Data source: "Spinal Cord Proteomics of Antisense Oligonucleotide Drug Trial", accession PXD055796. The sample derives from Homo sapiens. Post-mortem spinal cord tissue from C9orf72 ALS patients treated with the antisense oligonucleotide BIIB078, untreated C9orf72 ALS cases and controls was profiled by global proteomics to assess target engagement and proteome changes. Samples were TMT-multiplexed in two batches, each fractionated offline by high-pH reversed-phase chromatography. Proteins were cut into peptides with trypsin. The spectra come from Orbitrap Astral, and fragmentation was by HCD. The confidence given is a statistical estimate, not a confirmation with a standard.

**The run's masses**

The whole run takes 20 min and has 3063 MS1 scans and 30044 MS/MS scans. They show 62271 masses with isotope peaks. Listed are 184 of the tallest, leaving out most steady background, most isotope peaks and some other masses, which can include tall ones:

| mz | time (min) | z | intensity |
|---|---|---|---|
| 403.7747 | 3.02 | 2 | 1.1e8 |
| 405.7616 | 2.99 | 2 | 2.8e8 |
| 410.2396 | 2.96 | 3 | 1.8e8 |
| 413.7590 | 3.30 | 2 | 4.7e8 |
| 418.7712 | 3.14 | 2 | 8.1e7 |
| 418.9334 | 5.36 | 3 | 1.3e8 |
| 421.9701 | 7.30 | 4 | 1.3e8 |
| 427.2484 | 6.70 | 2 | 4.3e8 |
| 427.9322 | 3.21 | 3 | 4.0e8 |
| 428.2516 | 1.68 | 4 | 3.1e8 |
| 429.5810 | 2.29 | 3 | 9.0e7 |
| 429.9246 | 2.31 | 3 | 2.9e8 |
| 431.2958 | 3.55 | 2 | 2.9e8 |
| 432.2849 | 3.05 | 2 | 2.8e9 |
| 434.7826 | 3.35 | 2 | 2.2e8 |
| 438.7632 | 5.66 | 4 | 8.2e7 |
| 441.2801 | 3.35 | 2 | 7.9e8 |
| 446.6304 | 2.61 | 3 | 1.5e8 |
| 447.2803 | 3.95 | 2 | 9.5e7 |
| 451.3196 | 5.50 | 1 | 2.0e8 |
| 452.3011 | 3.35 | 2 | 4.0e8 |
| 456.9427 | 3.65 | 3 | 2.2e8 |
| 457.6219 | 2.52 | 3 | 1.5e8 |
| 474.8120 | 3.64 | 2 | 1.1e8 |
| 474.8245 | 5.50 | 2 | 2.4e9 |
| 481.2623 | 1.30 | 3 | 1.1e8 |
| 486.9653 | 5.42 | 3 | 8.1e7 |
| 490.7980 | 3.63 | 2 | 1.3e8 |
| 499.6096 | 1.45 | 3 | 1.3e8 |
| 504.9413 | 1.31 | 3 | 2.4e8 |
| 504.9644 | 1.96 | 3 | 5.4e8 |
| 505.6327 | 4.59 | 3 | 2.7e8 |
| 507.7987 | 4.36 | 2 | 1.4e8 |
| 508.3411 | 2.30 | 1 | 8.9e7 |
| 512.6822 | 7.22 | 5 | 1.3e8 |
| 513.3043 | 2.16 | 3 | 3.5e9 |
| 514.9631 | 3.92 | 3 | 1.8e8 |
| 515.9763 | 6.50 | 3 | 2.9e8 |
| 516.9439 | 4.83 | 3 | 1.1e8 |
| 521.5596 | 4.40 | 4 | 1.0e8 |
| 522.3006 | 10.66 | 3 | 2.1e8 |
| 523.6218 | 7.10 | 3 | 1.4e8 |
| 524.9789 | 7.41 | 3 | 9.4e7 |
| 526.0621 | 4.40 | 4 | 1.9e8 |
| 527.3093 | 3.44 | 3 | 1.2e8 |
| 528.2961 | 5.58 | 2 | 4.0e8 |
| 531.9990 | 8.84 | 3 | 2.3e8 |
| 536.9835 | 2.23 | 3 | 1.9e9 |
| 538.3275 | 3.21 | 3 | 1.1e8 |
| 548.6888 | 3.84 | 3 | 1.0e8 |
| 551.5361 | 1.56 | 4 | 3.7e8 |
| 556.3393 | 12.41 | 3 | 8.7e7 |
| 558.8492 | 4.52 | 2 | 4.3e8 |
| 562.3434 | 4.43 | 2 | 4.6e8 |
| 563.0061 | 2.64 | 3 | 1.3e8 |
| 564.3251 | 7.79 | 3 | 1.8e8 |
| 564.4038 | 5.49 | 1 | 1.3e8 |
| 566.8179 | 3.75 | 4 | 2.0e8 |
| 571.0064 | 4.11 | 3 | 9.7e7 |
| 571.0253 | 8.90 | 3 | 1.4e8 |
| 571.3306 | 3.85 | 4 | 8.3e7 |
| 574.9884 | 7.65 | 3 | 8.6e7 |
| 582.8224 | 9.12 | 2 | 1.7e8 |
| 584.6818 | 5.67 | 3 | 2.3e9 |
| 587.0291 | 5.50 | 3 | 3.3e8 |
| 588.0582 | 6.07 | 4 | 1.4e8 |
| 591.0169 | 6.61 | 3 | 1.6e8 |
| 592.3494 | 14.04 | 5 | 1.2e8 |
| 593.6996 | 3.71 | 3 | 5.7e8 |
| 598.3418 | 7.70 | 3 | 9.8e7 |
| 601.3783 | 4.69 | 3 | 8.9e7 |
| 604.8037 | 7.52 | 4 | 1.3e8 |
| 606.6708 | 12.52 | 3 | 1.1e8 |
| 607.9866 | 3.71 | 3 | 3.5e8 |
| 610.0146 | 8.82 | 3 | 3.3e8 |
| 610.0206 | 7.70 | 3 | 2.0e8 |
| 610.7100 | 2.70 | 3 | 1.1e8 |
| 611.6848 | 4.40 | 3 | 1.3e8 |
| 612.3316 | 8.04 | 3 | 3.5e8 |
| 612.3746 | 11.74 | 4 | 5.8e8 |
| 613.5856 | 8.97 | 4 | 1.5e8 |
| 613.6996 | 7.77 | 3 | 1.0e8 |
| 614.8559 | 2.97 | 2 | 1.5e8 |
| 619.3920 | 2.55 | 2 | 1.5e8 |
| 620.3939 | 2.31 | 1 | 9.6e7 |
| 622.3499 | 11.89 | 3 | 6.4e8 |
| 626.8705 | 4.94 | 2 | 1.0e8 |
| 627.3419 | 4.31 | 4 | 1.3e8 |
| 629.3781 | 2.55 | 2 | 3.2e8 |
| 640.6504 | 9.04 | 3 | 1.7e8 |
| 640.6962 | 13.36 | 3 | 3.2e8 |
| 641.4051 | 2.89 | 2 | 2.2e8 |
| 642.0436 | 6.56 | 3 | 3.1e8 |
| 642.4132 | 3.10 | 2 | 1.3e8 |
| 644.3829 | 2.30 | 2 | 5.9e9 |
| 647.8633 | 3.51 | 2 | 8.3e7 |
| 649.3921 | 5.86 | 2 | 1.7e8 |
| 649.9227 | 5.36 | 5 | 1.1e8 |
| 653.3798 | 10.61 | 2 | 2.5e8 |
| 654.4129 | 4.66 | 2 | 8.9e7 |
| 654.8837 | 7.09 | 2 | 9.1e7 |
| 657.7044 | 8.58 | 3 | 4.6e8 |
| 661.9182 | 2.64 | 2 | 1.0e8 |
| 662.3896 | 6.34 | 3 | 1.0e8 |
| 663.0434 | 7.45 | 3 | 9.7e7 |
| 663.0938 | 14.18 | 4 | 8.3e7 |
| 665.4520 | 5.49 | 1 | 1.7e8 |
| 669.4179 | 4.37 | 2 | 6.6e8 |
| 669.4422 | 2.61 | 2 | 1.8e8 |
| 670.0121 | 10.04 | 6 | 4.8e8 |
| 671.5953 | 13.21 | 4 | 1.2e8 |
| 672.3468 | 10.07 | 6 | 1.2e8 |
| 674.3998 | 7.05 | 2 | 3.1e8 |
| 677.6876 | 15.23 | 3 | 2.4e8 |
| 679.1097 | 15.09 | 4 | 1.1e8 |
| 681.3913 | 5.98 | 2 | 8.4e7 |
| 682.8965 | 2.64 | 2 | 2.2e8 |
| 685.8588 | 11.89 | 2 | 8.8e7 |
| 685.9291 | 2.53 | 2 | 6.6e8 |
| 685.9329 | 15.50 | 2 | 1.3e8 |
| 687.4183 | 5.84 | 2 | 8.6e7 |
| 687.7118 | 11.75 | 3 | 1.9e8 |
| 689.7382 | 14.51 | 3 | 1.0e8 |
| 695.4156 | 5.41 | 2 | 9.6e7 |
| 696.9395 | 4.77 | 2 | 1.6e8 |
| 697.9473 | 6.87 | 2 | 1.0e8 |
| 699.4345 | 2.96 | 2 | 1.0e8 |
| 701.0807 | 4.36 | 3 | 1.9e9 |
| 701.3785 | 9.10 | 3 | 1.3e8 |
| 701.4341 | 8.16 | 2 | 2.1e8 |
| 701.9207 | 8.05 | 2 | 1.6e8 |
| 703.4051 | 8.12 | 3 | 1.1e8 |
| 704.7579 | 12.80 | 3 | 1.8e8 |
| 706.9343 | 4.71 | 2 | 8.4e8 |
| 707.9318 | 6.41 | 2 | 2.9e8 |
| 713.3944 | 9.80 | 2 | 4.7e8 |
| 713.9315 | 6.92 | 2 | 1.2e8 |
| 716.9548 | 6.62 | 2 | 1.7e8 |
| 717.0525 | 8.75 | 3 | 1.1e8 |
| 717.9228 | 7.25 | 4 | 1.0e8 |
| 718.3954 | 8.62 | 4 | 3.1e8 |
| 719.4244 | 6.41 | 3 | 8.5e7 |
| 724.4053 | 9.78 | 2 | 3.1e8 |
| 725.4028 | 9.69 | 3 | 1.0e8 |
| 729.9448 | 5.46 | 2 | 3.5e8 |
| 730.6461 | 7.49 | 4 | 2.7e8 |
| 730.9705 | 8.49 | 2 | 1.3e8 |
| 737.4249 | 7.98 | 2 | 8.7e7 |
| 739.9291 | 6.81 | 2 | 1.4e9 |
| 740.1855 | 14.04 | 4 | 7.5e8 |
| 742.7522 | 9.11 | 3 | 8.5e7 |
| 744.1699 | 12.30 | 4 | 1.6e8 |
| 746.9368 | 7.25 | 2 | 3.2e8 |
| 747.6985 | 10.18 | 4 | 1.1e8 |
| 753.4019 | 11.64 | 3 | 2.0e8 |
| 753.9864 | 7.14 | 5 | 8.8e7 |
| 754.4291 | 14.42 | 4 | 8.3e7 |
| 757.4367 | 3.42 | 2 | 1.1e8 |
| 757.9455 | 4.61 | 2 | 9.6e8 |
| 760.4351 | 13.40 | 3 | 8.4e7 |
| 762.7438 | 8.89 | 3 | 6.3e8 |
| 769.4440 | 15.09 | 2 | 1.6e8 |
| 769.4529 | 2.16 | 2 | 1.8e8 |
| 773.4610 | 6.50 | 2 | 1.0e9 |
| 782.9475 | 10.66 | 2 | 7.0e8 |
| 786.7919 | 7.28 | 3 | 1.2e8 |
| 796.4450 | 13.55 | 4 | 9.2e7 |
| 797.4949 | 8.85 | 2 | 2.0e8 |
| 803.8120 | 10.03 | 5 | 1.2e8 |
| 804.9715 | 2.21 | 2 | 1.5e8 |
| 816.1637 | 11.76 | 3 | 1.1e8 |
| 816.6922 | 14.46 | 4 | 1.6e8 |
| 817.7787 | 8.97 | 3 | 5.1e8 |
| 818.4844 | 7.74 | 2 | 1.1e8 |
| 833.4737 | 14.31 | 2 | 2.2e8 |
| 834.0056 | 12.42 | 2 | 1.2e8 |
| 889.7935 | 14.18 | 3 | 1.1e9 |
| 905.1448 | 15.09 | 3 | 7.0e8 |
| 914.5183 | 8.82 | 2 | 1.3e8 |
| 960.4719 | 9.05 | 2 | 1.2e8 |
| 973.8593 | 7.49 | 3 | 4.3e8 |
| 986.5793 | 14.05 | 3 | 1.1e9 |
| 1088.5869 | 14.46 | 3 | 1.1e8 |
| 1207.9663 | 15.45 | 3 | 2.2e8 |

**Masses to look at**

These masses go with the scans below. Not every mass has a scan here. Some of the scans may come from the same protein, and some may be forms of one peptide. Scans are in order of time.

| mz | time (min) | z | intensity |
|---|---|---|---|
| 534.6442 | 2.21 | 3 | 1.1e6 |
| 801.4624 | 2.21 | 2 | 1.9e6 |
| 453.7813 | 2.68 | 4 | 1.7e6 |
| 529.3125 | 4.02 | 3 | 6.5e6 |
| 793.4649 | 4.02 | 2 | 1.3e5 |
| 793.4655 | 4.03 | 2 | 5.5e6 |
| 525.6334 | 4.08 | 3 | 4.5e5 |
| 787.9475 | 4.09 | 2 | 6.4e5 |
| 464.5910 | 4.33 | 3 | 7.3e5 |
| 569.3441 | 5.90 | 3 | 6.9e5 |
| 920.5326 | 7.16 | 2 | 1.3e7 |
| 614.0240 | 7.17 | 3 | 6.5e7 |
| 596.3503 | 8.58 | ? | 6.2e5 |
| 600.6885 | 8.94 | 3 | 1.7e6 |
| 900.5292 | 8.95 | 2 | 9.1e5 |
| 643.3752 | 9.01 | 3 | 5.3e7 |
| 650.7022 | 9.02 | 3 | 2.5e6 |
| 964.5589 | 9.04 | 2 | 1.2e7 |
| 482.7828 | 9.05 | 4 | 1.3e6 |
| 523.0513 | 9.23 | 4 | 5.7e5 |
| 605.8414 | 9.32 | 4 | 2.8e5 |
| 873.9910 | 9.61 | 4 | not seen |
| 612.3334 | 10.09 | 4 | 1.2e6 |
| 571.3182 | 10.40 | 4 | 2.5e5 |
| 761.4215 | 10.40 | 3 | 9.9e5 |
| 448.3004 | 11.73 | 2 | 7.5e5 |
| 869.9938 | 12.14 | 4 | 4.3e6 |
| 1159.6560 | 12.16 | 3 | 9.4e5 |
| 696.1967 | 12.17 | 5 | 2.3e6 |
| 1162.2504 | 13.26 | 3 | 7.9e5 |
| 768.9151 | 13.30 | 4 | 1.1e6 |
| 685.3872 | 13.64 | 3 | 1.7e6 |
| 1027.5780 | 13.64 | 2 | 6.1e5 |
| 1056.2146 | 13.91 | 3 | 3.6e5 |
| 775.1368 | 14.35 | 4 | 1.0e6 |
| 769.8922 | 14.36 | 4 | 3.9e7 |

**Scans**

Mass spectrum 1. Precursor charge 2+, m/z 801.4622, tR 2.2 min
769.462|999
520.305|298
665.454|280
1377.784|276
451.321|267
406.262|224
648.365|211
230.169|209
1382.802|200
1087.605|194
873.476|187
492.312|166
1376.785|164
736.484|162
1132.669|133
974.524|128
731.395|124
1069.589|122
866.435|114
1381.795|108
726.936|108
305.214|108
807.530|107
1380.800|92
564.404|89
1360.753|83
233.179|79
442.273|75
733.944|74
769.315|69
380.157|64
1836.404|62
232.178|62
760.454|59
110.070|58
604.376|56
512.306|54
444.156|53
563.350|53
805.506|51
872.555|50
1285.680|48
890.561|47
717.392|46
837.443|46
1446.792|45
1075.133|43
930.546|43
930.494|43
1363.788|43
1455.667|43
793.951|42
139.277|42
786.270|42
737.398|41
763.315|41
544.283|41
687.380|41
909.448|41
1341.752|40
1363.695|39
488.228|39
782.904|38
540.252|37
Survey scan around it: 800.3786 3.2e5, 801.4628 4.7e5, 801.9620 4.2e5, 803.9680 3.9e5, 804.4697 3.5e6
Leading candidate: [TMTpro]-TNQM[Oxidation]AATIK[TMTpro] [99%]
Protein: Protein RUFY3 (RUFY3, Q7L099)
Identified fragments:
- tag ion, 305.214
- b1, 406.262
- y1, 451.321
- a2, 492.312
- b2, 520.305
- y2, 564.404
- b3, 648.365
- y3, 665.454
- y4, 736.484
- parent-CH4SO^2, 769.462
- y5, 807.530
- b5, 866.435
- b6-CH4SO, 873.476
- y6-CH4SO, 890.561
- b7-CH4SO, 974.524
- b8-CH4SO, 1087.605
- y8-CH4SO, 1132.669

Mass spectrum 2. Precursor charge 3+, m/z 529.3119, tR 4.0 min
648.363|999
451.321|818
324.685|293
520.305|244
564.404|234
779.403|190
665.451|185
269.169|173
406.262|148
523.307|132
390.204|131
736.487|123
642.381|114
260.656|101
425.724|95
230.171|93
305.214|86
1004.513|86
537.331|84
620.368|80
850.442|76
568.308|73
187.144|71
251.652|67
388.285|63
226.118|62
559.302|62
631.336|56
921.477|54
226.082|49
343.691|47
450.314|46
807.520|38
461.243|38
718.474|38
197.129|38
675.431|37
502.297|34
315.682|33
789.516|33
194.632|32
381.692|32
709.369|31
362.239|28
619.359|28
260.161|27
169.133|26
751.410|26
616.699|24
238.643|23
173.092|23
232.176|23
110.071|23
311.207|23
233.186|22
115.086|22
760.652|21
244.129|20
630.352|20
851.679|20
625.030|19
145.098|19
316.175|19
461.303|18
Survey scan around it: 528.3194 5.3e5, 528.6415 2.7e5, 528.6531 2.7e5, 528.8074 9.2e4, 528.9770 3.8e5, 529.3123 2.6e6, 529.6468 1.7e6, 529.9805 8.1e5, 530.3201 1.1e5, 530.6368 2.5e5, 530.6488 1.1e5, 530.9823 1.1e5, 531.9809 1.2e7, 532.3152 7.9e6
Against scan 1, the neutral mass is about 16.00 Da lighter. The peaks in common include that scan's b1, b2, b3, y1, y2, y3, y4 and y5. Moved by the same mass: scan 1's b5 to 850.442.
Leading candidate: [TMTpro]-TNQMAATIK[TMTpro] [99%]
Protein: Protein RUFY3 (RUFY3, Q7L099)
Identified fragments:
- int AT-CO, 145.098
- int AT, 173.092
- int AAT-H2O, 226.118
- int AAT, 244.129
- tag ion, 305.214
- b1, 406.262
- y1, 451.321
- b2-H2O, 502.297
- b2, 520.305
- parent-H2O^3, 523.307
- y2, 564.404
- a3, 620.368
- b3-H2O, 630.352
- b3-NH3, 631.336
- b3, 648.363
- y3, 665.451
- y4-H2O, 718.474
- y4, 736.487
- a4, 751.410
- b4, 779.403
- y5-H2O, 789.516
- y5, 807.520
- b5, 850.442
- b6, 921.477
- b7-H2O, 1004.513

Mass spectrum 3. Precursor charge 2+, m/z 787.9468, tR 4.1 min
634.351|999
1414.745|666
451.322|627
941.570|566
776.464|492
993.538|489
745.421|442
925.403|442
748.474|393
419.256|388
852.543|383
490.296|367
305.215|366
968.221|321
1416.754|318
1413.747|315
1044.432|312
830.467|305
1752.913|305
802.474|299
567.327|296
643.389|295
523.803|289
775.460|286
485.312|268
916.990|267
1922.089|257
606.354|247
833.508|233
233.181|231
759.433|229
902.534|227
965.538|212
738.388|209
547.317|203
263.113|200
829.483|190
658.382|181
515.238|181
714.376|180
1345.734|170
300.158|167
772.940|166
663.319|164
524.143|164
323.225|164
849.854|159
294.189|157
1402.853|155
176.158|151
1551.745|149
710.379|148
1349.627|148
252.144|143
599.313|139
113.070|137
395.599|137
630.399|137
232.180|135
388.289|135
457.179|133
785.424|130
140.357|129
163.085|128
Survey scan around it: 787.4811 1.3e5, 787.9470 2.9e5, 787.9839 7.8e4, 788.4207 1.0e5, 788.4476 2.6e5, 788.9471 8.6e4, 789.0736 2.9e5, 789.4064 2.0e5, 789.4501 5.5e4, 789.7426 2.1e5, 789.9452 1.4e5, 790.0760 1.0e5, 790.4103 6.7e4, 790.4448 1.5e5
Leading candidate: [TMTpro]-NAGSPVYMK[TMTpro] [99%]
Protein: Protein arginine methyltransferase NDUFAF7, mitochondrial (NDUFAF7, Q7L592)
Identified fragments:
- tag ion, 305.215
- b1, 419.256
- y1, 451.322
- b2, 490.296
- b3, 547.317
- a4, 606.354
- b4, 634.351
- b5-NH3, 714.376
- y3, 745.421
- a6, 802.474
- b6, 830.467
- a7, 965.538
- b7, 993.538

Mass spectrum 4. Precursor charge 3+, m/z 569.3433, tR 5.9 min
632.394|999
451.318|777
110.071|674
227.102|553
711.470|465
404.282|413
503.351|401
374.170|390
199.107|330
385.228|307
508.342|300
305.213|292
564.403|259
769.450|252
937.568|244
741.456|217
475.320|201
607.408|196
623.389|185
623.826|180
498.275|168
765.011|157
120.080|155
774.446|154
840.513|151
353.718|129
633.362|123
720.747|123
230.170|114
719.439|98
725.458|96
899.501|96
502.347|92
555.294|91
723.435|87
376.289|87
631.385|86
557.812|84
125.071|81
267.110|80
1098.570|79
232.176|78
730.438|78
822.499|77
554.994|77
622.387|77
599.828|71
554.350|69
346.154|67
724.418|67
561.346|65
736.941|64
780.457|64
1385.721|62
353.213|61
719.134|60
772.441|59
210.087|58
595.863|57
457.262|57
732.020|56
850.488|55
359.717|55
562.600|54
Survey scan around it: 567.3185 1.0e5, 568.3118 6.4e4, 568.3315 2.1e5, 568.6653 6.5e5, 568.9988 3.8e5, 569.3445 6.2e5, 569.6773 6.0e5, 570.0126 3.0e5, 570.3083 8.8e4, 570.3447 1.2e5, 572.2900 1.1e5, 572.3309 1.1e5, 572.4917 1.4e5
Leading candidate: [TMTpro]-VVEHPEFLK[TMTpro] [99%]
Protein: Gelsolin (GSN, P06396)
Identified fragments:
- imm(H), 110.071
- imm(F), 120.080
- int PE-CO, 199.107
- int PE, 227.102
- int EH, 267.110
- tag ion, 305.213
- int PEF, 374.170
- a1, 376.289
- b4^2, 385.228
- b1, 404.282
- y1, 451.318
- b6^2, 498.275
- b2, 503.351
- y2, 564.403
- b3, 632.394
- y3, 711.470
- a4, 741.456
- b4, 769.450
- y4-H2O, 822.499
- y4, 840.513
- y5, 937.568

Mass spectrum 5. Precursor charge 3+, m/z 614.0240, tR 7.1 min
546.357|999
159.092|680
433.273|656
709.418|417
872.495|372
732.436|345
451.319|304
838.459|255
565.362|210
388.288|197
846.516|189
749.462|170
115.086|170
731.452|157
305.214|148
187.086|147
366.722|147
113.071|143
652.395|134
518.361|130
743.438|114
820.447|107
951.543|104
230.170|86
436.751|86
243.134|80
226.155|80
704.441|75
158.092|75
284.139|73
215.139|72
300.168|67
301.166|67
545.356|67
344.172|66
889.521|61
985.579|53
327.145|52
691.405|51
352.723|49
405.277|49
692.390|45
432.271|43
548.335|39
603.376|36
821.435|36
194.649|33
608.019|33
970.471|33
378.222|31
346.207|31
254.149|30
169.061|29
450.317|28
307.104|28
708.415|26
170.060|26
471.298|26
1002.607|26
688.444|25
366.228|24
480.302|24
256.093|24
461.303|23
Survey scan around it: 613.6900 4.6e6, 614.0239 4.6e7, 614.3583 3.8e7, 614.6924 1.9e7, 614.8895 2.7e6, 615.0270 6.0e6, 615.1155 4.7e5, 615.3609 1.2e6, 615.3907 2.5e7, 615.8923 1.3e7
Leading candidate: [TMTpro]-QIWR[Deamidated]IEGSNK[TMTpro] [90%]
Protein: Gelsolin (GSN, P06396)
Identified fragments:
- imm(W), 159.092
- int IE-CO, 215.139
- int IE, 243.134
- int IW, 300.168
- tag ion, 305.214
- int WR[Deamidated], 344.172
- y4-H2O^2, 346.207
- a1, 405.277
- b1, 433.273
- b4-NH3^2, 436.751
- y1, 451.319
- a2, 518.361
- b2, 546.357
- y2-NH3, 548.335
- y2, 565.362
- parent-H2O^3, 608.019
- y3, 652.395
- y4-H2O, 691.405
- y4-NH3, 692.390
- a3, 704.441
- y4, 709.418
- b3, 732.436
- y5-H2O, 820.447
- y5-NH3, 821.435
- y5, 838.459
- b4-NH3, 872.495
- b4, 889.521
- y6, 951.543
- b5-NH3, 985.579
- b5, 1002.607

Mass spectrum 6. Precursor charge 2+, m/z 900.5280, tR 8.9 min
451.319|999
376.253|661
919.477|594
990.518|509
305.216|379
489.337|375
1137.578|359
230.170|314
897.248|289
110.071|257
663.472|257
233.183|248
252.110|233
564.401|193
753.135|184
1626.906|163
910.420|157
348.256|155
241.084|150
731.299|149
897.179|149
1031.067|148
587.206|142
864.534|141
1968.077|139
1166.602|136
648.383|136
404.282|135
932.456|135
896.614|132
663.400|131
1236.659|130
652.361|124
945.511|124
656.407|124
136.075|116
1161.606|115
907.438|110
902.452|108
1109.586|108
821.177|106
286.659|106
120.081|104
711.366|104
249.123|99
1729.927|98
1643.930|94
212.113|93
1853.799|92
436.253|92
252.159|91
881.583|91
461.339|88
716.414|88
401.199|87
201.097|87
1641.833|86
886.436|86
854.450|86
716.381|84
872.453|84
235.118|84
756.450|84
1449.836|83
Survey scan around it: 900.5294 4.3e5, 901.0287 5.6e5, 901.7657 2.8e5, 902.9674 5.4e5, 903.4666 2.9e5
Leading candidate: [TMTpro]-ALNSNDAFVLK[TMTpro] [99%]
Protein: Gelsolin (GSN, P06396)
Identified fragments:
- imm(F), 120.081
- tag ion, 305.216
- a1, 348.256
- b1, 376.253
- y1, 451.319
- a2, 461.339
- b2, 489.337
- y2, 564.401
- y3, 663.472
- y5-NH3, 864.534
- y5, 881.583
- b6-NH3, 902.452
- b6, 919.477
- b7, 990.518
- a8, 1109.586
- b8, 1137.578
- b9, 1236.659

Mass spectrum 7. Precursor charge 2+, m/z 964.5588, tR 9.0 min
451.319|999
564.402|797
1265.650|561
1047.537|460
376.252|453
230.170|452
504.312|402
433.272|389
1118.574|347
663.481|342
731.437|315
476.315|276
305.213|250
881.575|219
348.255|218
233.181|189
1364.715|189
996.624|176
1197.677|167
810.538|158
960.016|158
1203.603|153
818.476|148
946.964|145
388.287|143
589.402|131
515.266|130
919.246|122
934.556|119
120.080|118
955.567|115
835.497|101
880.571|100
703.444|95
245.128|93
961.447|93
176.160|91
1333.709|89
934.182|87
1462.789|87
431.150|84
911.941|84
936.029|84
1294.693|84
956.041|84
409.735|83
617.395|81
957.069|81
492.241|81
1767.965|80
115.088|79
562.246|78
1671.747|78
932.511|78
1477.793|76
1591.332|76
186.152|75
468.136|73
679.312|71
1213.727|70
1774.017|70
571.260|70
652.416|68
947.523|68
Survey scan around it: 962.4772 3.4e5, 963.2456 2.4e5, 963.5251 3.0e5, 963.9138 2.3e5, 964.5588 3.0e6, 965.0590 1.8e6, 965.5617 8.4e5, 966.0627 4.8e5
Relative to scan 6, the neutral mass is about 128.06 Da heavier. Shared peaks include that scan's b1, y1, y2, y3 and y5. Moved by the same mass: that scan's b2 to 617.395 (b4 here), b6 to 1047.537 (b8 here), b7 to 1118.574 (b9 here), b8 to 1265.650 (b10 here), b9 to 1364.715 (b11 here).
Leading candidate: [TMTpro]-AGALNSNDAFVLK[TMTpro] [99%]
Protein: Gelsolin (GSN, P06396)
Identified fragments:
- imm(F), 120.080
- tag ion, 305.213
- a1, 348.255
- b1, 376.252
- int NSND, 431.150
- b2, 433.272
- y1, 451.319
- a3, 476.315
- b3, 504.312
- y2, 564.402
- a4, 589.402
- b4, 617.395
- y3, 663.481
- a5, 703.444
- b5, 731.437
- y4, 810.538
- b6, 818.476
- y5, 881.575
- b7, 932.511
- parent-NH3^2, 956.041
- b8, 1047.537
- b9, 1118.574
- y8, 1197.677
- b10, 1265.650
- y9-NH3, 1294.693
- b11, 1364.715
- b12, 1477.793

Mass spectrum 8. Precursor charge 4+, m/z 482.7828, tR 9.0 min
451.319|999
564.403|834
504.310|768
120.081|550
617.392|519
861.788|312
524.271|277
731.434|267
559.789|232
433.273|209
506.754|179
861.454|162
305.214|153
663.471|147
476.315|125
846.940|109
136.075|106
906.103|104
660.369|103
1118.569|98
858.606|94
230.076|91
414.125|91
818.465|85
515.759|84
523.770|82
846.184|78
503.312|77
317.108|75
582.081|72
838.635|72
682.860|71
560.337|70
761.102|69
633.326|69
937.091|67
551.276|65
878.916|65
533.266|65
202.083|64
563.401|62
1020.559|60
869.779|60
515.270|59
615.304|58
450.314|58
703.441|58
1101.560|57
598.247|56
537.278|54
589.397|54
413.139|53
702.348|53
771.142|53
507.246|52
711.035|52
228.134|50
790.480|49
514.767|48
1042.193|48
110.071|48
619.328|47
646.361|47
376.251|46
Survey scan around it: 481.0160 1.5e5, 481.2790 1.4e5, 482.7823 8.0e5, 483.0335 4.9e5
Same neutral mass as scan 7, at another charge and at about the same time. Recurring here: scan 7's b3, b4, b5, b6, b9, y1, y2 and y3.
Leading candidate: [TMTpro]-AGALNSNDAFVLK[TMTpro] [99%]
Protein: Gelsolin (GSN, P06396)
Identified fragments:
- imm(F), 120.081
- int NS, 202.083
- int LN, 228.134
- int ND, 230.076
- tag ion, 305.214
- int SND, 317.108
- b1, 376.251
- b2, 433.273
- y1, 451.319
- a3, 476.315
- b3, 504.310
- y2, 564.403
- a4, 589.397
- b4, 617.392
- y3, 663.471
- a5, 703.441
- b5, 731.434
- b6, 818.465
- b9, 1118.569

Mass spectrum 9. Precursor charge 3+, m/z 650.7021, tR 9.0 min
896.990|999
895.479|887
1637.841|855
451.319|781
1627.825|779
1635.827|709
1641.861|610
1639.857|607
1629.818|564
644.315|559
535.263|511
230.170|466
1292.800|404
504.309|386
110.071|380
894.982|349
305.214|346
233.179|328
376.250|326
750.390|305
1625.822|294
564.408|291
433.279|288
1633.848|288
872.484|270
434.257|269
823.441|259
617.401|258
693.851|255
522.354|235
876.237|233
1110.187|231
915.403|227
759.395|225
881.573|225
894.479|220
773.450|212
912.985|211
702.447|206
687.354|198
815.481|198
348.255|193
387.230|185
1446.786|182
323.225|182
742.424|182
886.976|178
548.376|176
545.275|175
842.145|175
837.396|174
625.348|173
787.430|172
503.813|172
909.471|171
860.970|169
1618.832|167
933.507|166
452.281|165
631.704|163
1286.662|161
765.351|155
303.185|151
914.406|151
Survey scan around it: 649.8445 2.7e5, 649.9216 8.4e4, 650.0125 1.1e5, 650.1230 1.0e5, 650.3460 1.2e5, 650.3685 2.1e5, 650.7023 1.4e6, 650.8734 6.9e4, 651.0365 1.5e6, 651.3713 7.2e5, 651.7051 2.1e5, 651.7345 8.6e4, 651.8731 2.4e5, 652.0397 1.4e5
Leading candidate: [TMTpro]-AGALNSNDAFVLK[TMTpro] plus a sodium ion in place of a proton (+21.982 Da), site not determined [40%]
Protein: Gelsolin (GSN, P06396), if the peptide is right
Identified fragments:
- tag ion, 305.214
- a1, 348.255
- b1, 376.250
- b2, 433.279
- y1, 451.319
- b3, 504.309
- y2, 564.408
- b4, 617.401
- y5, 881.573
- y10, 1446.786

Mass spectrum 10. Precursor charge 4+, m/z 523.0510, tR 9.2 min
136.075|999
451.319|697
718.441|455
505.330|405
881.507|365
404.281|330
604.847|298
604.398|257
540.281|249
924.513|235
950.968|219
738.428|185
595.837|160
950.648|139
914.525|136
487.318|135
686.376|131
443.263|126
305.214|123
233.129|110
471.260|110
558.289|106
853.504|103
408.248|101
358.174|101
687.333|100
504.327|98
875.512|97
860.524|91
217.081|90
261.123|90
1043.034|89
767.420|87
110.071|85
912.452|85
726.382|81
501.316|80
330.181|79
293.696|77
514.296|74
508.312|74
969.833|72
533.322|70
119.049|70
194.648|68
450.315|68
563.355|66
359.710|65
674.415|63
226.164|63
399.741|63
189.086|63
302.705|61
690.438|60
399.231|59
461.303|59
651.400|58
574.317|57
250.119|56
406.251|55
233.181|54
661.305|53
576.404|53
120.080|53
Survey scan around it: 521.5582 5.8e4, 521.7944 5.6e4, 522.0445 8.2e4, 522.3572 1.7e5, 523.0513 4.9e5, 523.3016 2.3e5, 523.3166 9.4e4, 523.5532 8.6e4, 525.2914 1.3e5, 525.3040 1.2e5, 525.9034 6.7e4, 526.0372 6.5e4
Leading candidate: [TMTpro]-VTVNYPPYISEAK[TMTpro] [99%]
Protein: Neurotrimin (NTM, Q9P121)
Identified fragments:
- imm(Y), 136.075
- int SE-CO, 189.086
- int SE, 217.081
- y1^2, 226.164
- int YP-CO, 233.129
- int YP, 261.123
- tag ion, 305.214
- int YPP, 358.174
- b1, 404.281
- y1, 451.319
- int PPYI, 471.260
- b2-H2O, 487.318
- b2, 505.330
- int PPYIS, 558.289
- a3, 576.404
- y8-H2O^2, 595.837
- b3, 604.398
- y8^2, 604.847
- y3, 651.400
- y9^2, 686.376
- int PPYISE, 687.333
- b4, 718.441
- y4, 738.428
- a5, 853.504
- b5, 881.507

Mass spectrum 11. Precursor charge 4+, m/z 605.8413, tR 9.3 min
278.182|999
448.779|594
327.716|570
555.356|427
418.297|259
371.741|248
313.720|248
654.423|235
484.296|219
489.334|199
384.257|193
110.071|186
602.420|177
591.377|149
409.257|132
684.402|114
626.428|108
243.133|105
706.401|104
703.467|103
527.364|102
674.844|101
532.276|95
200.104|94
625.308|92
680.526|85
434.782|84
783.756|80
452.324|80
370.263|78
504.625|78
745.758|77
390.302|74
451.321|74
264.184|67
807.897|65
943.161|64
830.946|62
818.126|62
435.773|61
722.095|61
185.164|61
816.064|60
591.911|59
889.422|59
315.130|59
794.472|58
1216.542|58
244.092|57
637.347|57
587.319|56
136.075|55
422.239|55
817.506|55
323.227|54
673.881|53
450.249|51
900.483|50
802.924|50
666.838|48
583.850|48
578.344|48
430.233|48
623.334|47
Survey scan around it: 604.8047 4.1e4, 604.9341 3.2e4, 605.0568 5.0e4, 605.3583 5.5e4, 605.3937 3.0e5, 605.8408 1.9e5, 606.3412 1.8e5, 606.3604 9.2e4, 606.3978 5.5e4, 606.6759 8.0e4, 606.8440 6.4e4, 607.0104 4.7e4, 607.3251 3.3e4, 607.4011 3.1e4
Leading candidate: [TMTpro]-IALTGGAALVADYGHDGT[Dehydrated]K[TMTpro] [85%]
Protein: Protein arginine methyltransferase NDUFAF7, mitochondrial (NDUFAF7, Q7L592)
Identified fragments:
- imm(H), 110.071
- imm(Y), 136.075
- int GAA, 200.104
- a1, 390.302
- b1, 418.297
- y5^2, 422.239
- y1, 451.321
- b2, 489.334
- y7^2, 532.276
- y3, 591.377
- b3, 602.420
- y9^2, 625.308
- y10^2, 674.844
- b4, 703.467
- y4, 706.401
- b6, 817.506
- y6, 900.483

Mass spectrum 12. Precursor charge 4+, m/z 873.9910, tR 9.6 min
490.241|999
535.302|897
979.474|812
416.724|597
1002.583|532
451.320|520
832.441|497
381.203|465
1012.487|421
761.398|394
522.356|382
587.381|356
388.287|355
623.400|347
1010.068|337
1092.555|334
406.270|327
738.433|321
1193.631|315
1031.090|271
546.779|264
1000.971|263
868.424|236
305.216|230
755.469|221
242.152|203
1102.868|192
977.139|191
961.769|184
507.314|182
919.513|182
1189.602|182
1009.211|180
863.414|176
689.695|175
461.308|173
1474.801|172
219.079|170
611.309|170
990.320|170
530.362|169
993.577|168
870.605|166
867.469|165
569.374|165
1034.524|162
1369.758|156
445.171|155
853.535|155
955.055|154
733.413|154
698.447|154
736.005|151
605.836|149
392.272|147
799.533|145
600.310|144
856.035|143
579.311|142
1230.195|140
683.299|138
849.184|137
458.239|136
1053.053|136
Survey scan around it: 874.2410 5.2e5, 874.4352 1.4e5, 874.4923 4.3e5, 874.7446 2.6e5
Leading candidate: [TMTpro]-TEPEAM[Oxidation]LQVLGPK[TMTpro]PALPAGTEDTAK[TMTpro] [99%]
Protein: Gelsolin (GSN, P06396)
Identified fragments:
- int AM[Oxidation], 219.079
- int LQ, 242.152
- tag ion, 305.216
- int PEAM[Oxidation], 445.171
- y1, 451.320
- a2, 507.314
- y2, 522.356
- int PK[TMTpro], 530.362
- b2, 535.302
- int GPK[TMTpro], 587.381
- y3, 623.400
- int PK[TMTpro]PA, 698.447
- y4, 738.433
- b4, 761.398
- b5, 832.441
- y5, 867.469
- b6, 979.474
- y14-H2O^2, 993.577
- y14^2, 1002.583
- b13^2, 1010.068
- y15^2, 1031.090
- b7, 1092.555
- y9, 1193.631
- b21-NH3^2, 1369.758
- y12, 1474.801

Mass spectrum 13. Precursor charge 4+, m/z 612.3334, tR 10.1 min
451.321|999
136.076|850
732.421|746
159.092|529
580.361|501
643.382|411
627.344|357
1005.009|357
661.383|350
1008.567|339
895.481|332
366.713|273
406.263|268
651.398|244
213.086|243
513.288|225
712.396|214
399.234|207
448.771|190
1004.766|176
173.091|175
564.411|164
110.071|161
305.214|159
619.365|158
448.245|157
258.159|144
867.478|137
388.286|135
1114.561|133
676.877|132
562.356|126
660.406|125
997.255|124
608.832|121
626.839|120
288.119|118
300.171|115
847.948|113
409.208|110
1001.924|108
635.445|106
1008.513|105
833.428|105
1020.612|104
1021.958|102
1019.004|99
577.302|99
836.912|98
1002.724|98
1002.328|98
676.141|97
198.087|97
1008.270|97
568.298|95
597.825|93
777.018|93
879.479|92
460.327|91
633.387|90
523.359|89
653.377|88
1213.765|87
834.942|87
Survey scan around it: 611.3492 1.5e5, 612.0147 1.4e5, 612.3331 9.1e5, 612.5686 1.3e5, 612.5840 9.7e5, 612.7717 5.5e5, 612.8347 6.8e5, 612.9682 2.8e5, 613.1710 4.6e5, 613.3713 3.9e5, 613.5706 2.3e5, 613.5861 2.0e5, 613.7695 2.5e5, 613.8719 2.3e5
Leading candidate: [TMTpro]-TPSAAYLWVGTGASEAEK[TMTpro] [99%]
Protein: Gelsolin (GSN, P06396)
Identified fragments:
- imm(Y), 136.076
- imm(W), 159.092
- int ASE, 288.119
- int LW, 300.171
- tag ion, 305.214
- b1, 406.263
- y1, 451.321
- a3, 562.356
- y9-H2O^2, 568.298
- y9^2, 577.302
- y2, 580.361
- y10^2, 626.839
- y3-H2O, 633.387
- y3, 651.398
- b4, 661.383
- b5, 732.421
- y5, 867.478
- b6, 895.481
- b7, 1008.567

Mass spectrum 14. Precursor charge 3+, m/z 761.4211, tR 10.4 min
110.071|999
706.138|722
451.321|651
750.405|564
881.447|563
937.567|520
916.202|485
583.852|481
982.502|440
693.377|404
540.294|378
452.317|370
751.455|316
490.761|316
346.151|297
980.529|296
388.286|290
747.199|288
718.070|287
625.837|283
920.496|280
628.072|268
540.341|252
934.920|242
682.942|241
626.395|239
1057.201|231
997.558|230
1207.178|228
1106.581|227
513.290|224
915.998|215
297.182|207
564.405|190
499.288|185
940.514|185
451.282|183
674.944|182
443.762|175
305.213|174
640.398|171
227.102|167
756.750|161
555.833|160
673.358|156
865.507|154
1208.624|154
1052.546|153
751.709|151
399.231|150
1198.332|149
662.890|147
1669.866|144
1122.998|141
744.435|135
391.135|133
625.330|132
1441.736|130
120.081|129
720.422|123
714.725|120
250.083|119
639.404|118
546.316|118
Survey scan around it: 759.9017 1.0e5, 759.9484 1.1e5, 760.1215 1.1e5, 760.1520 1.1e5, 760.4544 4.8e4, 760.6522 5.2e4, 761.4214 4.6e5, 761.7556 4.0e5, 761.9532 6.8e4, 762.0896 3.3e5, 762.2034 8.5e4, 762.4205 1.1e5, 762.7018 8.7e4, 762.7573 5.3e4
Against scan 4, the neutral mass is about 576.23 Da heavier. The peaks in common include that scan's y1, y2 and y5. Shifted by that mass, divided by the ion's charge: that scan's b1 to 980.529 (b6 here), b3 to 1208.624 (b8 here), b4^2 to 673.358 (b9^2 here).
Leading candidate: [TMTpro]-FPNSMVVEHPEFLK[TMTpro] [99%]
Protein: a variant or close relative of Gelsolin (GSN, P06396)
Identified fragments:
- imm(H), 110.071
- imm(F), 120.081
- tag ion, 305.213
- y1, 451.321
- y2, 564.405
- b9^2, 673.358
- b4, 750.405
- b5, 881.447
- y13^2, 915.998
- y5, 937.567
- b6, 980.529
- b8, 1208.624

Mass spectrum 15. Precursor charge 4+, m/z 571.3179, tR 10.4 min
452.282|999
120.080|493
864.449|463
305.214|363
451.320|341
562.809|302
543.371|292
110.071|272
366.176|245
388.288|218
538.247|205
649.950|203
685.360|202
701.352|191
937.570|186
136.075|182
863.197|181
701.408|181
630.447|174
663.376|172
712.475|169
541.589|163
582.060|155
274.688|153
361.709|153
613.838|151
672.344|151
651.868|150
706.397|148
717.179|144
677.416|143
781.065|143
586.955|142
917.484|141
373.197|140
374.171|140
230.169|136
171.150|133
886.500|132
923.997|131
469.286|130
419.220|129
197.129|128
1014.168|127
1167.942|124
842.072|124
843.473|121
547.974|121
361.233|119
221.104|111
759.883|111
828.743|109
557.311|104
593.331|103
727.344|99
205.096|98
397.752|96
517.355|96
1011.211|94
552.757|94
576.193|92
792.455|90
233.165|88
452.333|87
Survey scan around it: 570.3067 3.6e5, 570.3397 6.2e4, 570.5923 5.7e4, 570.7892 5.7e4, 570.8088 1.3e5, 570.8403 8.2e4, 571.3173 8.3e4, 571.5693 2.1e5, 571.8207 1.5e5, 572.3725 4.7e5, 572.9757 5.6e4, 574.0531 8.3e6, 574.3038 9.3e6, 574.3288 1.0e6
Leading candidate: [TMTpro]-FPNSMVVEHPEFLK[TMTpro] [70%]
Protein: a variant or close relative of Gelsolin (GSN, P06396), if the peptide is right
Identified fragments:
- imm(H), 110.071
- imm(F), 120.080
- tag ion, 305.214
- int VEH, 366.176
- int PEF, 374.171
- y1, 451.320
- b1, 452.282
- y5^2, 469.286
- y7-H2O^2, 593.331
- y8^2, 651.868
- b3, 663.376
- y9^2, 701.408
- y5, 937.570

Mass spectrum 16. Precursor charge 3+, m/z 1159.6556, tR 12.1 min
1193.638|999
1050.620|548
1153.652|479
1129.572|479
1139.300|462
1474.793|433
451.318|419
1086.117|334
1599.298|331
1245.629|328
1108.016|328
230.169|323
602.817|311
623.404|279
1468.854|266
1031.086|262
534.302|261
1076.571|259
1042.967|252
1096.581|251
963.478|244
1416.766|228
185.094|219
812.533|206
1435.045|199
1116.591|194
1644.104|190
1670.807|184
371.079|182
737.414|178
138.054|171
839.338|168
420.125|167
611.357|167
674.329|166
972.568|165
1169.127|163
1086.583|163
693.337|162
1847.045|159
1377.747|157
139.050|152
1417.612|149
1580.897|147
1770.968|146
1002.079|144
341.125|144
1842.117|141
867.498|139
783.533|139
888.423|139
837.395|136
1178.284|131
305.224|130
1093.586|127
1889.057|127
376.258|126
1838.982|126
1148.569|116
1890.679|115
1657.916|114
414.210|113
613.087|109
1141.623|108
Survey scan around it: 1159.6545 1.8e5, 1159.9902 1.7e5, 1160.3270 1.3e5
Against scan 12, this peptide measures about 15.99 Da lighter. The peaks in common include that scan's y1, y3, y9, y12 and y15^2. Moved by the same mass, divided by the ion's charge: that scan's b6 to 963.478, b7 to 1076.571, b13^2 to 1002.079.
Leading candidate: [TMTpro]-TEPEAMLQVLGPK[TMTpro]PALPAGTEDTAK[TMTpro] [90%]
Protein: Gelsolin (GSN, P06396)
Identified fragments:
- y1, 451.318
- y3, 623.404
- b6, 963.478
- b13^2, 1002.079
- y15^2, 1031.086
- b14^2, 1050.620
- b7, 1076.571
- b15^2, 1086.117
- y8, 1096.581
- parent-H2O^3, 1153.652
- y9, 1193.638
- y11, 1377.747
- b10, 1416.766
- y12, 1474.793

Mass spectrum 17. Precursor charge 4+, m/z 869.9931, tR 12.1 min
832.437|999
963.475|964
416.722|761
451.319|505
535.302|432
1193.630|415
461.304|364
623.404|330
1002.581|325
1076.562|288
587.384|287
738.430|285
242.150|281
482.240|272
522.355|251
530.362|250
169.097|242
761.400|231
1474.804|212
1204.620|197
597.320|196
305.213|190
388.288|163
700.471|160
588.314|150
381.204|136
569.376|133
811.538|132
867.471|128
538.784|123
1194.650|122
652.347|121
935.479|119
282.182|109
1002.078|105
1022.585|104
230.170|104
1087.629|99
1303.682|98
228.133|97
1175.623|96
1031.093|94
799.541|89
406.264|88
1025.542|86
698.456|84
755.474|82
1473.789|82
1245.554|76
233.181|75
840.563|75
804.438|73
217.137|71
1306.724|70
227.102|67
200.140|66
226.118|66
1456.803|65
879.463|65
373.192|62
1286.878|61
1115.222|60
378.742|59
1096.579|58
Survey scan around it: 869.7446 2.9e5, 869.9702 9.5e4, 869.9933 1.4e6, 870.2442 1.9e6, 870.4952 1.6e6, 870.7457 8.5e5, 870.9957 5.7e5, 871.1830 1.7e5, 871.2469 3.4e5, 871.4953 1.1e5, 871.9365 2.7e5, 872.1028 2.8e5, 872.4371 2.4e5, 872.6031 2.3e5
The same neutral mass as scan 16, in a different charge state and at about the same time. The peaks in common include scan 16's b7, b13^2, y1, y3, y8, y9, y12 and y15^2.
Leading candidate: [TMTpro]-TEPEAMLQVLGPK[TMTpro]PALPAGTEDTAK[TMTpro] [99%]
Protein: Gelsolin (GSN, P06396)
Identified fragments:
- int PA, 169.097
- int QV-CO, 200.140
- int PAG, 226.118
- int EP, 227.102
- int QV, 228.133
- int LQ, 242.150
- int PAL, 282.182
- tag ion, 305.213
- int MLQ, 373.192
- b1, 406.264
- y1, 451.319
- y2, 522.355
- int PK[TMTpro], 530.362
- b2, 535.302
- int GPK[TMTpro], 587.384
- y9-H2O^2, 588.314
- y9^2, 597.320
- y3, 623.404
- int PK[TMTpro]PA, 698.456
- int LGPK[TMTpro], 700.471
- y4, 738.430
- b4, 761.400
- a5, 804.438
- int PK[TMTpro]PAL, 811.538
- b5, 832.437
- y5, 867.471
- a6, 935.479
- b6, 963.475
- b13^2, 1002.078
- y14^2, 1002.581
- y15-NH3^2, 1022.585
- y7, 1025.542
- y15^2, 1031.093
- b7, 1076.562
- y16^2, 1087.629
- y8, 1096.579
- y9-H2O, 1175.623
- y9, 1193.630
- b8, 1204.620
- b9, 1303.682
- y10, 1306.724
- y12-H2O, 1456.803
- b11, 1473.789
- y12, 1474.804

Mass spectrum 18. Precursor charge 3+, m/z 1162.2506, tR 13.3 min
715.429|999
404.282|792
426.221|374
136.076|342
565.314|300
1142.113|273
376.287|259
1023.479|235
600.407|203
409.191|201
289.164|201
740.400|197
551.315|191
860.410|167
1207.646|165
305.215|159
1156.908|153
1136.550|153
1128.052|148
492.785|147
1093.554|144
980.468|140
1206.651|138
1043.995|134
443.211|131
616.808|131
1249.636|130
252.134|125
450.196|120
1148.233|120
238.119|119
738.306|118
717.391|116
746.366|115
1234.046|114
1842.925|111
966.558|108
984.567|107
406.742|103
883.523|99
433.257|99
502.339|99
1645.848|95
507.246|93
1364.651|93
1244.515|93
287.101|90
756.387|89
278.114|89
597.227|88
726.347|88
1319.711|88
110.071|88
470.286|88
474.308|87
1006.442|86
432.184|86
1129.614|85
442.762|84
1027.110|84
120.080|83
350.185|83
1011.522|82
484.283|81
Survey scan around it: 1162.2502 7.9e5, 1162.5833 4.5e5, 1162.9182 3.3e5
Leading candidate: [TMTpro]-VPVDPATYGQFYGGDSYIILYN[Deamidated]YRHGGR isolated at M+1 [85%]
Protein: Gelsolin (GSN, P06396)
Identified fragments:
- imm(H), 110.071
- imm(F), 120.080
- imm(Y), 136.076
- int YGG, 278.114
- y3, 289.164
- tag ion, 305.215
- a1, 376.287
- b1, 404.282
- y4-NH3, 409.191
- y4, 426.221
- int TYGQ, 450.196
- b3, 600.407
- y10-NH3^2, 616.808
- b4, 715.429
- y7, 860.410
- b6, 883.523
- b7-H2O, 966.558
- b7, 984.567
- y8-NH3, 1006.442
- y8, 1023.479
- b8-H2O, 1129.614
- y9, 1136.550
- y10, 1249.636

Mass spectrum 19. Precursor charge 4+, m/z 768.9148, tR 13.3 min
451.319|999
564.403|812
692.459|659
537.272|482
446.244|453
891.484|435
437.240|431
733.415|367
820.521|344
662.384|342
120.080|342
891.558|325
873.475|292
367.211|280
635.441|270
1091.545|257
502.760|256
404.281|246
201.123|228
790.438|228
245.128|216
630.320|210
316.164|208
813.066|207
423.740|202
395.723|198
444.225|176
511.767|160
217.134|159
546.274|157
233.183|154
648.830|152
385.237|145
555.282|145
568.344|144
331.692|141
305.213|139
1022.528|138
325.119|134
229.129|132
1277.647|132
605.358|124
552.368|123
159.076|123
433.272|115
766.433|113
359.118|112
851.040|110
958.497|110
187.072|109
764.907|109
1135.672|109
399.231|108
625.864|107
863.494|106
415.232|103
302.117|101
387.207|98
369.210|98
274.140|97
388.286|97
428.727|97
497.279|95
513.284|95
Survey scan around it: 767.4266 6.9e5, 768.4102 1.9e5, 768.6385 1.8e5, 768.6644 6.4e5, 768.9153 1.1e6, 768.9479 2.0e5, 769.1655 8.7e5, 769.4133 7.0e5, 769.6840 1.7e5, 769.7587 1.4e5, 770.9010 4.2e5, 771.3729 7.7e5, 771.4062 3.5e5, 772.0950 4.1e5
Leading candidate: [TMTpro]-VSNGAGTMSVSLVADENPFAQGALK[TMTpro] isolated at M+1 [99%]
Protein: Gelsolin (GSN, P06396)
Identified fragments:
- imm(F), 120.080
- int GT, 159.076
- int AD, 187.072
- int SL, 201.123
- int PF-CO, 217.134
- int PF, 245.128
- int SVS, 274.140
- tag ion, 305.213
- int PFA, 316.164
- int DEN, 359.118
- b1, 404.281
- int PFAQ, 444.225
- y1, 451.319
- y2, 564.403
- y8^2, 568.344
- b3, 605.358
- y3, 635.441
- b4, 662.384
- y4, 692.459
- b5, 733.415
- b6, 790.438
- y5, 820.521
- a7, 863.494
- b7-H2O, 873.475
- b7, 891.484
- y6, 891.558
- b8, 1022.528
- b9-H2O, 1091.545
- y8, 1135.672
- b11-H2O, 1277.647

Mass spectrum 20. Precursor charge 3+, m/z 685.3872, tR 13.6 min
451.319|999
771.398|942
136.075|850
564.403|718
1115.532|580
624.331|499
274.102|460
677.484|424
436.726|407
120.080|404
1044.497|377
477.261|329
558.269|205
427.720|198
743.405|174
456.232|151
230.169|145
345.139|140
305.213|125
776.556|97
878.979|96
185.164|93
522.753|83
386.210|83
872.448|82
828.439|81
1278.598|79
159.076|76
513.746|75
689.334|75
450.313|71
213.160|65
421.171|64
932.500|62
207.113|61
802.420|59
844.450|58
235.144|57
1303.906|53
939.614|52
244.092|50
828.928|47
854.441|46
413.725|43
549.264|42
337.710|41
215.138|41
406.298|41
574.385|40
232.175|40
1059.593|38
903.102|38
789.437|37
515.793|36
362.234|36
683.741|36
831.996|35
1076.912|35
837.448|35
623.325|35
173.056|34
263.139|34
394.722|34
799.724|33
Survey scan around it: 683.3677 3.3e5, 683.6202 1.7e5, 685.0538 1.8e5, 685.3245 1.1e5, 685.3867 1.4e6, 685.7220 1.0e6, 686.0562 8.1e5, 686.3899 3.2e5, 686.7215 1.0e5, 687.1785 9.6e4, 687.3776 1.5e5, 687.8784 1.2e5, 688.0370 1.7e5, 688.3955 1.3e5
Leading candidate: [TMTpro]-GDFFTGDAYVILK[TMTpro] [99%]
Protein: Gelsolin (GSN, P06396)
Identified fragments:
- imm(F), 120.080
- imm(Y), 136.075
- int TG, 159.076
- int GD, 173.056
- int VI-CO, 185.164
- int VI, 213.160
- int YV-CO, 235.144
- int GDA, 244.092
- int YV, 263.139
- int TGD, 274.102
- tag ion, 305.213
- int TGDA, 345.139
- b1, 362.234
- int FTGD, 421.171
- y1, 451.319
- b2, 477.261
- y2, 564.403
- b3, 624.331
- y3, 677.484
- a4, 743.405
- b4, 771.398
- y4, 776.556
- y11^2, 789.437
- a5, 844.450
- b5-H2O, 854.441
- b5, 872.448
- y5, 939.614
- b7, 1044.497
- b8, 1115.532
- b9, 1278.598

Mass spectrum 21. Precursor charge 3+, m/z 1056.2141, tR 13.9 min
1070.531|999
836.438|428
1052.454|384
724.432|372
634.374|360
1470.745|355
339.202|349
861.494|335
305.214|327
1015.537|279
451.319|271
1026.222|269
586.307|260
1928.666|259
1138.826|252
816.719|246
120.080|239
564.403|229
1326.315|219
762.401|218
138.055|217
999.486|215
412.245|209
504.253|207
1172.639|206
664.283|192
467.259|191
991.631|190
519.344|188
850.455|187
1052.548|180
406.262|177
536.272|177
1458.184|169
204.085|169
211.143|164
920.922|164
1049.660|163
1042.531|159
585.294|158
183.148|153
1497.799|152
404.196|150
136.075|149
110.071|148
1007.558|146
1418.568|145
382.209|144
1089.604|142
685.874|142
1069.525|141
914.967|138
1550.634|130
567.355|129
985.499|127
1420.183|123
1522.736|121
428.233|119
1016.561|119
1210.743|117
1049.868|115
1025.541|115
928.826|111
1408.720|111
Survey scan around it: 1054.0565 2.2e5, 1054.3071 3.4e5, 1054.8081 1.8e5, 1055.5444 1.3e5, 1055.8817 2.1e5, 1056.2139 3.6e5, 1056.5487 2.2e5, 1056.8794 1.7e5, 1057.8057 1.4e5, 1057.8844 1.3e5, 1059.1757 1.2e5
Leading candidate: [TMTpro]-TLDSDYAPLQQFFVVM[Oxidation]EHC[Carbamidomethyl]LK[TMTpro] isolated at M+1 [98%]
Protein: Protein RUFY3 (RUFY3, Q7L099)
Identified fragments:
- imm(H), 110.071
- imm(F), 120.080
- imm(Y), 136.075
- tag ion, 305.214
- int PLQ, 339.202
- int QQF, 404.196
- b1, 406.262
- y1, 451.319
- int PLQQ, 467.259
- b2, 519.344
- y2, 564.403
- b3, 634.374
- y3, 724.432
- b5, 836.438
- y4, 861.494
- b6, 999.486
- a7, 1042.531
- parent-H2O^3, 1049.868
- b7, 1070.531
- y7-CH4SO, 1172.639
- b10, 1408.720

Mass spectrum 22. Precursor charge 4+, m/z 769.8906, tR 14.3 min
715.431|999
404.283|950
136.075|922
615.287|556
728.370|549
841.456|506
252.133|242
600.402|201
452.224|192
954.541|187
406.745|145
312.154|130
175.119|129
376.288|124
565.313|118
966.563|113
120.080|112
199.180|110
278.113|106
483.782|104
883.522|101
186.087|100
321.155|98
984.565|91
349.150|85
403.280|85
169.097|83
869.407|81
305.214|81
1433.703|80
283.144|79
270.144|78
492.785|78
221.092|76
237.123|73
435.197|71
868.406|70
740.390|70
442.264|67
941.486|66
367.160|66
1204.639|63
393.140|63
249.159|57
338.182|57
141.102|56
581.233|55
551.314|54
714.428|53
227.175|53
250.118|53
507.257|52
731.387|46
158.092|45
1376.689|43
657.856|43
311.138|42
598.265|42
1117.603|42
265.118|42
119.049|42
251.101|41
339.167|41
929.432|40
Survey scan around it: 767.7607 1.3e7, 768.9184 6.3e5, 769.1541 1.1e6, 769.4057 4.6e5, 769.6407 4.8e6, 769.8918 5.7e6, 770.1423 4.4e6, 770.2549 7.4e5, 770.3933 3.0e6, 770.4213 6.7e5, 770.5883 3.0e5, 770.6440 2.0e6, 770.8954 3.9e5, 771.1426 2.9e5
Leading candidate: [TMTpro]-VPVDPATYGQFYGGDSYIILYNYR isolated at M+1 [99%]
Protein: Gelsolin (GSN, P06396)
Identified fragments:
- imm(F), 120.080
- imm(Y), 136.075
- int PA-CO, 141.102
- y1-NH3, 158.092
- int PA, 169.097
- y1, 175.119
- int GQ, 186.087
- int II-CO, 199.180
- int YG, 221.092
- int II, 227.175
- int TY-CO, 237.123
- int YN-CO, 250.118
- int SY, 251.101
- int PAT-H2O, 252.133
- int TY, 265.118
- int PAT, 270.144
- int YN, 278.113
- int FY-CO, 283.144
- tag ion, 305.214
- int FY, 311.138
- int PVD, 312.154
- y2-NH3, 321.155
- y2, 338.182
- int YGQ, 349.150
- a1, 376.288
- int YGGD, 393.140
- b1, 404.283
- y3-NH3, 435.197
- y3, 452.224
- y4-NH3, 598.265
- b3, 600.402
- y4, 615.287
- b4, 715.431
- y5, 728.370
- y6, 841.456
- b6, 883.522
- y7, 954.541
- b7-H2O, 966.563
- b7, 984.565
- y8, 1117.603
- y11, 1376.689
- y12, 1433.703

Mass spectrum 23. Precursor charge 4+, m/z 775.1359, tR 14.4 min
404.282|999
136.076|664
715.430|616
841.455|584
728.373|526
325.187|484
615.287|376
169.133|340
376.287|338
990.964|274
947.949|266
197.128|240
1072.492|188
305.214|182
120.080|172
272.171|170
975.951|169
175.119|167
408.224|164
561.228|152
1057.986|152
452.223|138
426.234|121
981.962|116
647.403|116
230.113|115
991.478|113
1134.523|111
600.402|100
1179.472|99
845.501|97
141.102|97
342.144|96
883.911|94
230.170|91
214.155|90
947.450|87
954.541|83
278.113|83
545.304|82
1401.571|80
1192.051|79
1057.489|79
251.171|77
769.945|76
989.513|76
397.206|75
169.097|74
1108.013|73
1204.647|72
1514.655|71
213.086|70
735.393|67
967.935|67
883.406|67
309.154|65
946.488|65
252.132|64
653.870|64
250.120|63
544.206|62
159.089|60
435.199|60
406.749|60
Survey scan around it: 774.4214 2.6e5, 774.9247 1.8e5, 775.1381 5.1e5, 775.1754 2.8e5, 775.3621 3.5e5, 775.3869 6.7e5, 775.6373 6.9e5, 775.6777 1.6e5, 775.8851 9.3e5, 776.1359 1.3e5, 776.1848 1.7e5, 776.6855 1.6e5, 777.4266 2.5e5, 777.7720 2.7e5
Leading candidate: [TMTpro]-VPVDPATYGQFYGGDSYIILYNYR + a sodium ion in place of a proton (+21.982 Da) (site open) [90%]
Protein: Gelsolin (GSN, P06396)
Identified fragments:
- imm(F), 120.080
- imm(Y), 136.076
- int PA-CO, 141.102
- int PA, 169.097
- int PV-CO, 169.133
- y1, 175.119
- int PV, 197.128
- int DP, 213.086
- int YN-CO, 250.120
- int YN, 278.113
- tag ion, 305.214
- a1, 376.287
- b1, 404.282
- y3-NH3, 435.199
- y3, 452.223
- b3, 600.402
- y4, 615.287
- b4, 715.430
- y5, 728.373
- y6, 841.455
- y14^2, 883.406
- y14^2+i, 883.911
- y15^2, 947.450
- y7, 954.541
- y16^2, 975.951
- y17^2, 1057.489
- y17^2+i, 1057.986
- y18^2, 1108.013
- y19-H2O^2, 1134.523
- y20^2, 1192.051
- b9, 1204.647

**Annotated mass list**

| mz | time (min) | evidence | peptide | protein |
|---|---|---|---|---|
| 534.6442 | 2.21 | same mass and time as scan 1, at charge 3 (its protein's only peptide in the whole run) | [TMTpro]-TNQM[Oxidation]AATIK[TMTpro] | RUFY3 (rests on one peptide) |
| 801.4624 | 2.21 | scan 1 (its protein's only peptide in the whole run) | [TMTpro]-TNQM[Oxidation]AATIK[TMTpro] | RUFY3 (rests on one peptide) |
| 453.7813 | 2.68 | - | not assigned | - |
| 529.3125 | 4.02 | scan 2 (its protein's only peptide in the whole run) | [TMTpro]-TNQMAATIK[TMTpro] | RUFY3 (rests on one peptide) |
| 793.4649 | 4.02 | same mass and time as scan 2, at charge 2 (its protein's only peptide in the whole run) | [TMTpro]-TNQMAATIK[TMTpro] | RUFY3 (rests on one peptide) |
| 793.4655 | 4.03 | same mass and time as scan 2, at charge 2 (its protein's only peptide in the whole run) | [TMTpro]-TNQMAATIK[TMTpro] | RUFY3 (rests on one peptide) |
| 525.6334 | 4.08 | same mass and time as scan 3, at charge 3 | [TMTpro]-NAGSPVYMK[TMTpro] | NDUFAF7 |
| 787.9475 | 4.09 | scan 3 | [TMTpro]-NAGSPVYMK[TMTpro] | NDUFAF7 |
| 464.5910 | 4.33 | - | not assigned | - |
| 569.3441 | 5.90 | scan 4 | [TMTpro]-VVEHPEFLK[TMTpro] | GSN |
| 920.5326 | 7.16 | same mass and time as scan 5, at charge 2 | [TMTpro]-QIWR[Deamidated]IEGSNK[TMTpro] | GSN |
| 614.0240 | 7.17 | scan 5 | [TMTpro]-QIWR[Deamidated]IEGSNK[TMTpro] | GSN |
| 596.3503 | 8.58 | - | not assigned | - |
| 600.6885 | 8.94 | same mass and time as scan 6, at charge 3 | [TMTpro]-ALNSNDAFVLK[TMTpro] | GSN |
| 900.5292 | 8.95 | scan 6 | [TMTpro]-ALNSNDAFVLK[TMTpro] | GSN |
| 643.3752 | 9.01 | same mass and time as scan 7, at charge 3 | [TMTpro]-AGALNSNDAFVLK[TMTpro] | GSN |
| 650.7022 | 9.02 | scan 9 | [TMTpro]-AGALNSNDAFVLK[TMTpro] plus a sodium ion in place of a proton (+21.982 Da), site not determined (only a guess) | GSN, if the peptide is right |
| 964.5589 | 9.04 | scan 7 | [TMTpro]-AGALNSNDAFVLK[TMTpro] | GSN |
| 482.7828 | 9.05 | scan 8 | [TMTpro]-AGALNSNDAFVLK[TMTpro] | GSN |
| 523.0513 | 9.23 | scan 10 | [TMTpro]-VTVNYPPYISEAK[TMTpro] | NTM |
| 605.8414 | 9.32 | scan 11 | [TMTpro]-IALTGGAALVADYGHDGT[Dehydrated]K[TMTpro] | NDUFAF7 |
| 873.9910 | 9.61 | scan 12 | [TMTpro]-TEPEAM[Oxidation]LQVLGPK[TMTpro]PALPAGTEDTAK[TMTpro] | GSN |
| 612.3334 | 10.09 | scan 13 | [TMTpro]-TPSAAYLWVGTGASEAEK[TMTpro] | GSN |
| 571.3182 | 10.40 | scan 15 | [TMTpro]-FPNSMVVEHPEFLK[TMTpro] (uncertain) | a variant or close relative of GSN, if the peptide is right |
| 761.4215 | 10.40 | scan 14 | [TMTpro]-FPNSMVVEHPEFLK[TMTpro] | a variant or close relative of GSN |
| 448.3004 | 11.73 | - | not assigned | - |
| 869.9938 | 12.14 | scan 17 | [TMTpro]-TEPEAMLQVLGPK[TMTpro]PALPAGTEDTAK[TMTpro] | GSN |
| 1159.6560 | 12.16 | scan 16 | [TMTpro]-TEPEAMLQVLGPK[TMTpro]PALPAGTEDTAK[TMTpro] | GSN |
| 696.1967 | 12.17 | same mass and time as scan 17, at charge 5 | [TMTpro]-TEPEAMLQVLGPK[TMTpro]PALPAGTEDTAK[TMTpro] | GSN |
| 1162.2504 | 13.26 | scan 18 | [TMTpro]-VPVDPATYGQFYGGDSYIILYN[Deamidated]YRHGGR isolated at M+1 | GSN |
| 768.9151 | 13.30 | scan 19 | [TMTpro]-VSNGAGTMSVSLVADENPFAQGALK[TMTpro] isolated at M+1 | GSN |
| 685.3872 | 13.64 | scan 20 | [TMTpro]-GDFFTGDAYVILK[TMTpro] | GSN |
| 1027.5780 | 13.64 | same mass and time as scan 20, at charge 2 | [TMTpro]-GDFFTGDAYVILK[TMTpro] | GSN |
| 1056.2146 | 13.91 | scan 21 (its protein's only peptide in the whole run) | [TMTpro]-TLDSDYAPLQQFFVVM[Oxidation]EHC[Carbamidomethyl]LK[TMTpro] isolated at M+1 | RUFY3 (rests on one peptide) |
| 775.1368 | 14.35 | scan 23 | [TMTpro]-VPVDPATYGQFYGGDSYIILYNYR and a sodium ion in place of a proton (+21.982 Da), position not fixed by the fragments | GSN |
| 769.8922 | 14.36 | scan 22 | [TMTpro]-VPVDPATYGQFYGGDSYIILYNYR isolated at M+1 | GSN |

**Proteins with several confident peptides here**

- Scans 1, 2 and 21: 2 peptides of Protein RUFY3 (RUFY3, Q7L099). These scans cover residues 93-113 and 433-441 of its 469 residues.
- Scans 3 and 11: 2 peptides of Protein arginine methyltransferase NDUFAF7, mitochondrial (NDUFAF7, Q7L592). These scans cover residues 179-187 and 289-307 of its 441 residues.
- Scans 4, 5, 6, 7, 8, 12, 13, 14, 16, 17, 18, 19, 20, 22 and 23: 11 peptides of Gelsolin (GSN, P06396) or of its close relatives. Scans 9 and 15 may belong here too.